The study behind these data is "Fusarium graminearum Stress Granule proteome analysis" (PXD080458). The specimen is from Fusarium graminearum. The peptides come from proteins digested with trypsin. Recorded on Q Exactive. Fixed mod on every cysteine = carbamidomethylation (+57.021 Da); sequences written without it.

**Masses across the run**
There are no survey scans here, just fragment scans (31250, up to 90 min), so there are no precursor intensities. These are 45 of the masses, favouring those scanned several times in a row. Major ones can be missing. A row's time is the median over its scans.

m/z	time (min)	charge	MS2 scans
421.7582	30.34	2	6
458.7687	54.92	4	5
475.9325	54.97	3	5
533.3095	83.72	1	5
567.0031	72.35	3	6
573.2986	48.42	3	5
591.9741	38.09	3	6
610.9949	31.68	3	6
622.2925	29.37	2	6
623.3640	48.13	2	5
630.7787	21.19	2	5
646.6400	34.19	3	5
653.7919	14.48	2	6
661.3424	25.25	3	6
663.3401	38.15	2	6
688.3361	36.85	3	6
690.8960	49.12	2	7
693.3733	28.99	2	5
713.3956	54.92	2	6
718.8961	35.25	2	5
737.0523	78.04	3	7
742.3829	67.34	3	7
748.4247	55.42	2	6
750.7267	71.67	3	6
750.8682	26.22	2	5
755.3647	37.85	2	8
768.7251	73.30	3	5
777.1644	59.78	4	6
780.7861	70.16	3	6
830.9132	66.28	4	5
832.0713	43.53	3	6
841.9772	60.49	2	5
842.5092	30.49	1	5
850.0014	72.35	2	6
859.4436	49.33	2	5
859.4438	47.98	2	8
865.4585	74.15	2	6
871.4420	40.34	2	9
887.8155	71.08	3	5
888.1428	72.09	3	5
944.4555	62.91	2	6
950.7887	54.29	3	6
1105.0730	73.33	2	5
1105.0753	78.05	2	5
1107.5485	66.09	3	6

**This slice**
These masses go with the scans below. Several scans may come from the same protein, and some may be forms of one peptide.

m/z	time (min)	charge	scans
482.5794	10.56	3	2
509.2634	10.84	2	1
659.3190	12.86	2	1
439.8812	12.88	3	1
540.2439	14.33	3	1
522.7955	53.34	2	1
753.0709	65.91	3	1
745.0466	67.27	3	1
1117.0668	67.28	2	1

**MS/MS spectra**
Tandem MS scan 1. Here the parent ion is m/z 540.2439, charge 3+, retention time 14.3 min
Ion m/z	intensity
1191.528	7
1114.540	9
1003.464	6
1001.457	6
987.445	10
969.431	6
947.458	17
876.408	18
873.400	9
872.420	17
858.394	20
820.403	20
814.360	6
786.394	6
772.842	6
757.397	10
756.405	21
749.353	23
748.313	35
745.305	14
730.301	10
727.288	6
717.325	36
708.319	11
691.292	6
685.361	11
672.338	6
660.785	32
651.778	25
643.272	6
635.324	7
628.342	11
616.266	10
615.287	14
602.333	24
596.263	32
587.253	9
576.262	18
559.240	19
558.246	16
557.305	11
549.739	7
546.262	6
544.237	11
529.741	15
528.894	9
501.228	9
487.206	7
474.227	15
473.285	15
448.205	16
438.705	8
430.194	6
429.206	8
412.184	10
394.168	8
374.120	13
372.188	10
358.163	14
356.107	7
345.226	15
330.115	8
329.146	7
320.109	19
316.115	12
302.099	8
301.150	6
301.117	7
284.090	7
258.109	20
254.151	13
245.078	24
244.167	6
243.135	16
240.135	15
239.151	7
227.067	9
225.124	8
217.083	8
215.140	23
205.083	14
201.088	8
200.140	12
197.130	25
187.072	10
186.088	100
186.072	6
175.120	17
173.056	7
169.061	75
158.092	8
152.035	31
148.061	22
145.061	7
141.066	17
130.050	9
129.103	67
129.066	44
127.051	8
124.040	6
ID: GQLEDEAKGDQKN(+0.98)GE
Match probability: 99%
Peak labels:
130.050  y1-H2O
145.061  int GD-CO
148.061  y1
158.092  a2
169.061  b2-NH3
173.056  int GD
186.088  b2
187.072  y2-H2O
200.140  int AK
201.088  int EA
205.083  y2
215.140  int LE-CO
217.083  int ED-CO
225.124  int LE-H2O
227.067  int ED-H2O
243.135  int LE
245.078  int ED
301.117  int GDQ
301.150  int KGD
302.099  y3-H2O
316.115  int DEA
320.109  y3
356.107  int EDE-H2O
358.163  int LED
372.188  int DQK
374.120  int EDE
430.194  y4-H2O
438.705  y8++
448.205  y4
474.227  y9++
487.206  int LEDE
529.741  y10-H2O++
559.240  y5-NH3
576.262  y5
587.253  y11-H2O++
596.263  y11++
651.778  y12-H2O++
660.785  y12++
691.292  y6
708.319  y13-H2O++
717.325  y13++
730.301  y7-H2O
748.313  y7
772.842  y14-NH3++
858.394  y8-H2O
876.408  y8

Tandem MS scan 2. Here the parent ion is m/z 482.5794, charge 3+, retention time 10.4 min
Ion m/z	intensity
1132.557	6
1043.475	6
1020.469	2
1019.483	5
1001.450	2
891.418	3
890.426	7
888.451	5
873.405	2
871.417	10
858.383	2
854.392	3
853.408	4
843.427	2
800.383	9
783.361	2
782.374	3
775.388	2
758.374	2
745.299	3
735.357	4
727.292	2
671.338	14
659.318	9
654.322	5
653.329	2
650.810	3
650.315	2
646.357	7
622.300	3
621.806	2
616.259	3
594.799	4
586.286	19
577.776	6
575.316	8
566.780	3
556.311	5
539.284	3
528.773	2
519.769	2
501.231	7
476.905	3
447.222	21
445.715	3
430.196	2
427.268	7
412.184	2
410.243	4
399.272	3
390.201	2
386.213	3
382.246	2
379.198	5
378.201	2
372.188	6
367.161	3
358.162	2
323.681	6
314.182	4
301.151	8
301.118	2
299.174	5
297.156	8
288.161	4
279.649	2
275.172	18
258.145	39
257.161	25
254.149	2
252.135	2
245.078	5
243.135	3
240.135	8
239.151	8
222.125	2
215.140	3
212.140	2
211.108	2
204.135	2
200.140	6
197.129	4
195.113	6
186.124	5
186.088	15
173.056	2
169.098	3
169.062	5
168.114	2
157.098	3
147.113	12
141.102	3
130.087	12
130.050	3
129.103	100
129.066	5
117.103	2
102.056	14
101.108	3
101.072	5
ID: KGQLEDEAKGDQK
Match probability: 99%
Peak labels:
101.072  imm. Q
101.108  a1
102.056  imm. E
129.103  y1-H2O
130.087  y1-NH3
147.113  y1
168.114  b2-H2O
169.098  b2-NH3
173.056  int GD
186.088  int GQ
186.124  b2
200.140  int AK
215.140  int LE-CO
243.135  int LE
245.078  int ED
257.161  y2-H2O
258.145  y2-NH3
275.172  y2
279.649  y5-NH3++
288.161  y5++
297.156  b3-NH3
299.174  int GQL
301.118  int GDQ
301.151  int KGD
314.182  b3
323.681  y6++
358.162  int LED
372.188  y3-H2O
379.198  y7-H2O++
390.201  y3
399.272  a4
410.243  b4-NH3
427.268  b4
430.196  y4-NH3
445.715  y8++
447.222  y4
476.905  parent-NH3+++
501.231  y9-H2O++
519.769  b10-H2O++
528.773  b10++
539.284  b5-NH3
556.311  b5
566.780  y10++
575.316  y5
577.776  b11-NH3++
586.286  b11++
621.806  y11-H2O++
622.300  y11-NH3++
646.357  y6
650.315  b12++
650.810  y12-NH3++
653.329  b6-H2O
659.318  y12++
671.338  b6
758.374  y7-NH3
775.388  y7
782.374  b7-H2O
783.361  b7-NH3
800.383  b7
843.427  a8
853.408  b8-H2O
854.392  b8-NH3
871.417  b8
873.405  y8-NH3
890.426  y8
1001.450  y9-H2O
1132.557  y10

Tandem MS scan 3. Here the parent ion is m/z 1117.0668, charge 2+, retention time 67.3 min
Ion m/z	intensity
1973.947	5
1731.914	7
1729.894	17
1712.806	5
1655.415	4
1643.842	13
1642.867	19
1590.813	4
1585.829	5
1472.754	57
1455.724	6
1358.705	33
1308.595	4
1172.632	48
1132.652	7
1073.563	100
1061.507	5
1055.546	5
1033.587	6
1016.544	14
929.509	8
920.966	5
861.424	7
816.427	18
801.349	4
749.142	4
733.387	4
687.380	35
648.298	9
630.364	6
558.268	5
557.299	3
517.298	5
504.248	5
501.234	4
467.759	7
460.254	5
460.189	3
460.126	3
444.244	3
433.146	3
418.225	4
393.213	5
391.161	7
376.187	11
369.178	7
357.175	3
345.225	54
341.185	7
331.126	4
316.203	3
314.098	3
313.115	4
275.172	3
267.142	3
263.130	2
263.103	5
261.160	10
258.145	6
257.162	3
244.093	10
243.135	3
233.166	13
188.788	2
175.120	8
ID: IFDQSGINWVGSIEGGLDGLR
Match probability: 99%
Peak labels:
175.120  y1
233.166  a2
243.135  int IE
244.093  int DQ
258.145  int SGI
261.160  b2
263.103  int FD
313.115  int DQS-H2O
331.126  int DQS
345.225  y3
376.187  b3
391.161  int FDQ
460.254  y4
504.248  b4
630.364  y6
648.298  b6
687.380  y7
816.427  y8
920.966  y18-NH3++
929.509  y9
1016.544  y10
1055.546  y11-H2O
1061.507  b9
1073.563  y11
1172.632  y12
1358.705  y13
1455.724  y14-NH3
1472.754  y14
1585.829  y15
1642.867  y16
1729.894  y17

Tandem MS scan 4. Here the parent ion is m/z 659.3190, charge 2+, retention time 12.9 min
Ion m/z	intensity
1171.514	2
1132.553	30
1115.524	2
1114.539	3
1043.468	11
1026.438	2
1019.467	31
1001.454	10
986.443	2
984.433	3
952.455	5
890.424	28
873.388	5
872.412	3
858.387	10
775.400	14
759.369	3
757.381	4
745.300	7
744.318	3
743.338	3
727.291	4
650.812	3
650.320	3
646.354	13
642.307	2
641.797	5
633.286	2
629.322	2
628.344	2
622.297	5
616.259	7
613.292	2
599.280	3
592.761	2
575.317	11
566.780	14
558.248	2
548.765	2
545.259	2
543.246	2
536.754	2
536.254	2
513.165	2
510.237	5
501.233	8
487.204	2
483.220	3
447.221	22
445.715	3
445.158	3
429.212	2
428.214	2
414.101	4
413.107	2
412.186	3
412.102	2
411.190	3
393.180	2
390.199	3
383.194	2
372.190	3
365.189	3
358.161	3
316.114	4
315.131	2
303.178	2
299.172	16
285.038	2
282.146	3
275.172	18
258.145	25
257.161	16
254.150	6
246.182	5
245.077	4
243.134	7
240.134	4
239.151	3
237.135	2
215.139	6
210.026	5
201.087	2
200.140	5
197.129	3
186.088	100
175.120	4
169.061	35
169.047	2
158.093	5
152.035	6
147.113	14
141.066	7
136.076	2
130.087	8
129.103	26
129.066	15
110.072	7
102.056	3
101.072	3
Compared with scan 2, this peptide measures about 128.09 Da lighter. Shared peaks include that scan's y4, y5, y6, y7, y8, y8++, y10 and y10++. Moved by the same mass: that scan's b3 to 186.088 (b2 here), b4 to 299.172 (b3 here), b5 to 428.214 (b4 here), b6 to 543.246 (b5 here).
ID: GQLEDEAKGDQK
Match probability: 99%
Peak labels:
101.072  imm. Q
102.056  imm. E
129.103  y1-H2O
130.087  y1-NH3
147.113  y1
158.093  a2
169.061  b2-NH3
186.088  b2
200.140  int AK
201.087  int EA
215.139  int LE-CO
243.134  int LE
245.077  int ED
257.161  y2-H2O
258.145  y2-NH3
275.172  y2
282.146  b3-NH3
299.172  b3
316.114  int DEA
358.161  int LED
372.190  y3-H2O
390.199  y3
411.190  b4-NH3
428.214  b4
429.212  y4-H2O
445.158  int EDEA
445.715  y8++
447.221  y4
487.204  int LEDE
501.233  y9-H2O++
510.237  y9++
543.246  b5
566.780  y10++
575.317  y5
622.297  y11-NH3++
628.344  y6-H2O
629.322  y6-NH3
646.354  y6
650.320  parent-H2O++
650.812  parent-NH3++
757.381  y7-H2O
775.400  y7
872.412  y8-H2O
890.424  y8
1001.454  y9-H2O
1019.467  y9
1026.438  b10-NH3
1043.468  b10
1114.539  y10-H2O
1115.524  y10-NH3
1132.553  y10

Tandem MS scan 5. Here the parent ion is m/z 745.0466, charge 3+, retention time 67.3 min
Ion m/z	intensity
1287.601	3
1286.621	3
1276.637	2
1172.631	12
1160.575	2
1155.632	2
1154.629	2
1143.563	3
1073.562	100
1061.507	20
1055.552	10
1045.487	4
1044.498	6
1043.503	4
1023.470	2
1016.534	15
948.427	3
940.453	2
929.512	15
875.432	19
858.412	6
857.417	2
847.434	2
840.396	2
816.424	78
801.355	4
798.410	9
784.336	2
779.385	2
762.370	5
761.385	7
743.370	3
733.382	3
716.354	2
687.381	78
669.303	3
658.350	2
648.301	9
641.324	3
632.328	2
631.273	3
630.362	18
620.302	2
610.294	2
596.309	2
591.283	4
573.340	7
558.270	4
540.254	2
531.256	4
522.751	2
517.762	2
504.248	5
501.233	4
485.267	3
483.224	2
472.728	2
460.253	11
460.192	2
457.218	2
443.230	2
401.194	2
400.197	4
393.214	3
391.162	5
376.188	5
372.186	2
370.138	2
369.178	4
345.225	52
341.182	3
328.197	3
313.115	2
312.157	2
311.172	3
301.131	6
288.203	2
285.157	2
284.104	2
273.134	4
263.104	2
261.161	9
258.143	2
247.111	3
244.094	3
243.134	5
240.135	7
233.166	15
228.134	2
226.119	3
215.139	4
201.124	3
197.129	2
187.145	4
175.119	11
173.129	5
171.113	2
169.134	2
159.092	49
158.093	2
Same neutral mass as scan 3, at another charge and at about the same time. Recurring here: scan 3's y4, y6, y7, y8, y9, y10, y11 and y12.
ID: IFDQSGINWVGSIEGGLDGLR
Match probability: 99%
Peak labels:
158.093  y1-NH3
159.092  imm. W
171.113  int GI
173.129  int SI-CO
175.119  y1
201.124  int SI
215.139  int IE-CO
228.134  int IN
233.166  a2
240.135  int SGI-H2O
243.134  int IE
244.094  int DQ
258.143  int SGI
261.161  b2
263.104  int FD
273.134  int NW-CO
285.157  int GIN
288.203  y2
301.131  int NW
328.197  y3-NH3
345.225  y3
372.186  int SGIN
376.188  b3
391.162  int FDQ
400.197  int NWV
443.230  y4-NH3
457.218  int NWVG
460.253  y4
504.248  b4
573.340  y5
591.283  b5
620.302  a6
630.362  y6
631.273  b6-NH3
648.301  b6
687.381  y7
743.370  b7-H2O
761.385  b7
798.410  y8-H2O
816.424  y8
847.434  a8
857.417  b8-H2O
875.432  b8
929.512  y9
1016.534  y10
1043.503  b9-H2O
1055.552  y11-H2O
1061.507  b9
1073.562  y11
1154.629  y12-H2O
1155.632  y12-H2O 13C
1160.575  b10
1172.631  y12
1286.621  b12-H2O
1287.601  b12-NH3

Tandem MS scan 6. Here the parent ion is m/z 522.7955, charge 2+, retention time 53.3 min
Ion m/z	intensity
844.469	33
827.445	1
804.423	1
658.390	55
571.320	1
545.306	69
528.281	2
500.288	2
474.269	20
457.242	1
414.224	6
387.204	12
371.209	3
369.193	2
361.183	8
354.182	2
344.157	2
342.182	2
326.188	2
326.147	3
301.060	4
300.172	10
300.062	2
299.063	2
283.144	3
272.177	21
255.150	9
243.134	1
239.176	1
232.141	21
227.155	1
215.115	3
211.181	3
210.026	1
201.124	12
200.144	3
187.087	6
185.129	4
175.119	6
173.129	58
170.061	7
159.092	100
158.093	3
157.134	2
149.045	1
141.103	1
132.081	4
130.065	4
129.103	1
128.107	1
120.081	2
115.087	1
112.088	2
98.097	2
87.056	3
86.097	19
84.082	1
ID: SLWLALEGR
Match probability: 99%
Peak labels:
86.097  imm. L/I
112.088  imm. R-NH3
157.134  int LA-CO
158.093  y1-NH3
159.092  imm. W
173.129  a2
175.119  y1
185.129  int LA
201.124  b2
215.115  y2-NH3
232.141  y2
243.134  int LE
272.177  int LW-CO
300.172  int LW
344.157  y3-NH3
361.183  y3
369.193  b3-H2O
371.209  int WLA
387.204  b3
414.224  y7-NH3++
457.242  y4-NH3
474.269  y4
500.288  b4
528.281  y5-NH3
545.306  y5
571.320  b5
658.390  y6
827.445  y7-NH3
844.469  y7

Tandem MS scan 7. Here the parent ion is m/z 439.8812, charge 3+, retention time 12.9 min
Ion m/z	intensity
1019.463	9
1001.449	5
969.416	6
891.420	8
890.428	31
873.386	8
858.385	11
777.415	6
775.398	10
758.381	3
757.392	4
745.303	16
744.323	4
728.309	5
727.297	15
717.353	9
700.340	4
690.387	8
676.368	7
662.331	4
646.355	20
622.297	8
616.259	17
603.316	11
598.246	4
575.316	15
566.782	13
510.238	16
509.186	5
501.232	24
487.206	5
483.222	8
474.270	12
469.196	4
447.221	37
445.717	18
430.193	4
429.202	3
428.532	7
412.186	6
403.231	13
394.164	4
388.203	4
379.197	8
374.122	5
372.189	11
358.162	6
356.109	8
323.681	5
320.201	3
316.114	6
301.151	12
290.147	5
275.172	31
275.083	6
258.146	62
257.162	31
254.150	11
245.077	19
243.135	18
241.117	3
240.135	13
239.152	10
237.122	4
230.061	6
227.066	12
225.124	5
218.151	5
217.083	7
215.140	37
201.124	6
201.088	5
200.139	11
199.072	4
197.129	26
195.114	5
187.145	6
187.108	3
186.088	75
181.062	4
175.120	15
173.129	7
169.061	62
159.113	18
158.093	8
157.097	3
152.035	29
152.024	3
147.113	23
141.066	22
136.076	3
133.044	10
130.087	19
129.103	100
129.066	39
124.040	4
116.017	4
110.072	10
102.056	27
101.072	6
Same neutral mass as scan 4, in a different charge state and at about the same time. The peaks in common include that scan's y5, y6, y7, y8, y8++, y9, y9++ and y10++.
ID: GQLEDEAKGDQK
Match probability: 99%
Peak labels:
101.072  imm. Q
102.056  imm. E
129.103  y1-H2O
130.087  y1-NH3
147.113  y1
158.093  a2
169.061  b2-NH3
186.088  b2
200.139  int AK
201.088  int EA
215.140  int LE-CO
217.083  int ED-CO
225.124  int LE-H2O
227.066  int ED-H2O
243.135  int LE
245.077  int ED
257.162  y2-H2O
258.146  y2-NH3
275.172  y2
301.151  int KGD
316.114  int DEA
323.681  y6++
356.109  int EDE-H2O
358.162  int LED
372.189  y3-H2O
374.122  int EDE
379.197  y7-H2O++
388.203  y7++
430.193  y4-NH3
445.717  y8++
447.221  y4
487.206  int LEDE
501.232  y9-H2O++
510.238  y9++
566.782  y10++
575.316  y5
622.297  y11-NH3++
646.355  y6
757.392  y7-H2O
775.398  y7
890.428  y8
1001.449  y9-H2O
1019.463  y9

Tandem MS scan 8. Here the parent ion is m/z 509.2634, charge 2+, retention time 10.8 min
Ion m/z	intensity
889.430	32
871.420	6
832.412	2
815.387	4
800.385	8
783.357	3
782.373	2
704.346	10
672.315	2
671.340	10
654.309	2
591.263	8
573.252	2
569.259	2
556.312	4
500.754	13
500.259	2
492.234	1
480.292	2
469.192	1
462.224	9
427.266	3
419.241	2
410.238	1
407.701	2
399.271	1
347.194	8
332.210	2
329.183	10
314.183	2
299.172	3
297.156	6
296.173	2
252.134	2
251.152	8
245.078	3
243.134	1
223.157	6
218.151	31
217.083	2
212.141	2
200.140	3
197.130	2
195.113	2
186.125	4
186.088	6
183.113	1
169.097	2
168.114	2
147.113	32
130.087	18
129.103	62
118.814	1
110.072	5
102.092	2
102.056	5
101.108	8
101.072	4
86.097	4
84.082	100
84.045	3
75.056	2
Against scan 2, the neutral mass is about 428.20 Da lighter. Recurring here: scan 2's b2, b3, b4, b5, b6, b7, b8 and y1. Moved by the same mass: that scan's y6 to 218.151 (y2 here), y8 to 462.224 (y4 here), y10 to 704.346 (y6 here).
ID: KGQLEDEAK
Match probability: 99%
Peak labels:
84.045  imm. E-H2O
84.082  imm. K-NH3
86.097  imm. L/I
101.072  imm. Q
101.108  a1
102.056  imm. E
129.103  y1-H2O
130.087  y1-NH3
147.113  y1
168.114  b2-H2O
169.097  b2-NH3
186.088  int GQ
186.125  b2
200.140  y2-H2O
217.083  int ED-CO
218.151  y2
243.134  int LE
245.078  int ED
296.173  b3-H2O
297.156  b3-NH3
299.172  int GQL
314.183  b3
329.183  y3-H2O
347.194  y3
399.271  a4
407.701  y7-H2O++
410.238  b4-NH3
427.266  b4
462.224  y4
500.259  parent-H2O++
500.754  parent-NH3++
556.312  b5
573.252  y5-H2O
591.263  y5
654.309  b6-NH3
671.340  b6
704.346  y6
782.373  b7-H2O
783.357  b7-NH3
800.385  b7
815.387  y7-NH3
832.412  y7
871.420  b8
889.430  y8

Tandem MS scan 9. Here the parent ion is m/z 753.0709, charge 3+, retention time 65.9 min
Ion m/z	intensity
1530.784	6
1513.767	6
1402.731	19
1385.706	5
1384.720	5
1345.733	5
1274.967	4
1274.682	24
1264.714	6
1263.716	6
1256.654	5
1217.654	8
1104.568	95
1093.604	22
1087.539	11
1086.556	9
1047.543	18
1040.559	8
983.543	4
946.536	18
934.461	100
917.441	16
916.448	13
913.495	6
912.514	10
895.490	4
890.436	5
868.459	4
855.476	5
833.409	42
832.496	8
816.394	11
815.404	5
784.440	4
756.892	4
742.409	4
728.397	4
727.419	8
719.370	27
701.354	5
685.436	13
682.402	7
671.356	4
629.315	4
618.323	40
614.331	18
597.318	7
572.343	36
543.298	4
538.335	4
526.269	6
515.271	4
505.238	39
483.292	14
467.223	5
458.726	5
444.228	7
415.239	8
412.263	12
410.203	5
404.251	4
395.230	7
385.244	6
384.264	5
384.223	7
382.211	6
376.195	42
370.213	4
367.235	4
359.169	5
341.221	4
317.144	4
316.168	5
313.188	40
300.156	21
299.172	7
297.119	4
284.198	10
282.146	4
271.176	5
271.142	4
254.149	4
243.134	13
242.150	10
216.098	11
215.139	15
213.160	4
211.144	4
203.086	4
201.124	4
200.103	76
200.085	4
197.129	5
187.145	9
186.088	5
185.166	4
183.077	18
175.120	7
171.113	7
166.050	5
ID: AQLVAMLQGAGLGITNTLEGGSR
Match probability: 99%
Peak labels:
171.113  int VA
175.120  y1
183.077  b2-NH3
185.166  int LV-CO
186.088  int QG
187.145  int IT-CO
197.129  int IT-H2O
200.103  b2
203.086  int AM
213.160  int LV
215.139  int IT
216.098  int TN
242.150  int QL
243.134  int LE
282.146  int LEG-H2O
284.198  int LVA
299.172  int LQG
300.156  int LEG
313.188  b3
316.168  int AML
317.144  int TNT
341.221  int QLV
359.169  y4-NH3
370.213  int LQGA
376.195  y4
385.244  int LGIT
395.230  b4-NH3
415.239  int LVAM
444.228  int AMLQ
458.726  y9-H2O++
483.292  b5
505.238  y5
515.271  y10-H2O++
614.331  b6
618.323  y6
701.354  y7-H2O
719.370  y7
727.419  b7
756.892  y16-H2O++
815.404  y8-H2O
816.394  y8-NH3
833.409  y8
855.476  b8
916.448  y9-H2O
917.441  y9-NH3
934.461  y9
983.543  b10
1040.559  b11
1047.543  y10
1086.556  y11-H2O
1087.539  y11-NH3
1104.568  y11
1217.654  y12
1256.654  y13-H2O
1274.682  y13
1384.720  y15-H2O
1385.706  y15-NH3
1402.731  y15
1513.767  y16-NH3
1530.784  y16

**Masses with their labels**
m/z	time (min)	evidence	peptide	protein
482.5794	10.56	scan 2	KGQLEDEAKGDQK	Ribosomal protein YmL11, mitochondrial (A0A2H3FNG9)
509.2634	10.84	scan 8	KGQLEDEAK	Ribosomal protein YmL11, mitochondrial (A0A2H3FNG9)
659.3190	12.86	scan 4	GQLEDEAKGDQK	Ribosomal protein YmL11, mitochondrial (A0A2H3FNG9)
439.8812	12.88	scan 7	GQLEDEAKGDQK	Ribosomal protein YmL11, mitochondrial (A0A2H3FNG9)
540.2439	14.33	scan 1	GQLEDEAKGDQKN(+0.98)GE	Ribosomal protein YmL11, mitochondrial (A0A2H3FNG9)
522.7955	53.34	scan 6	SLWLALEGR	Ribosomal protein YmL11, mitochondrial (A0A2H3FNG9)
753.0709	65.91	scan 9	AQLVAMLQGAGLGITNTLEGGSR	Ribosomal protein YmL11, mitochondrial (A0A2H3FNG9)
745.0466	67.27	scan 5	IFDQSGINWVGSIEGGLDGLR	Ribosomal protein YmL11, mitochondrial (A0A2H3FNG9)
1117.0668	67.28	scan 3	IFDQSGINWVGSIEGGLDGLR	Ribosomal protein YmL11, mitochondrial (A0A2H3FNG9)

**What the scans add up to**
- Scans 1, 2, 3, 4, 5, 6, 7, 8 and 9: 7 peptides of Ribosomal protein YmL11, mitochondrial (FUG_LOCUS55406, A0A2H3FNG9, Gibberella zeae). These scans cover residues 265-333 of its 333 residues.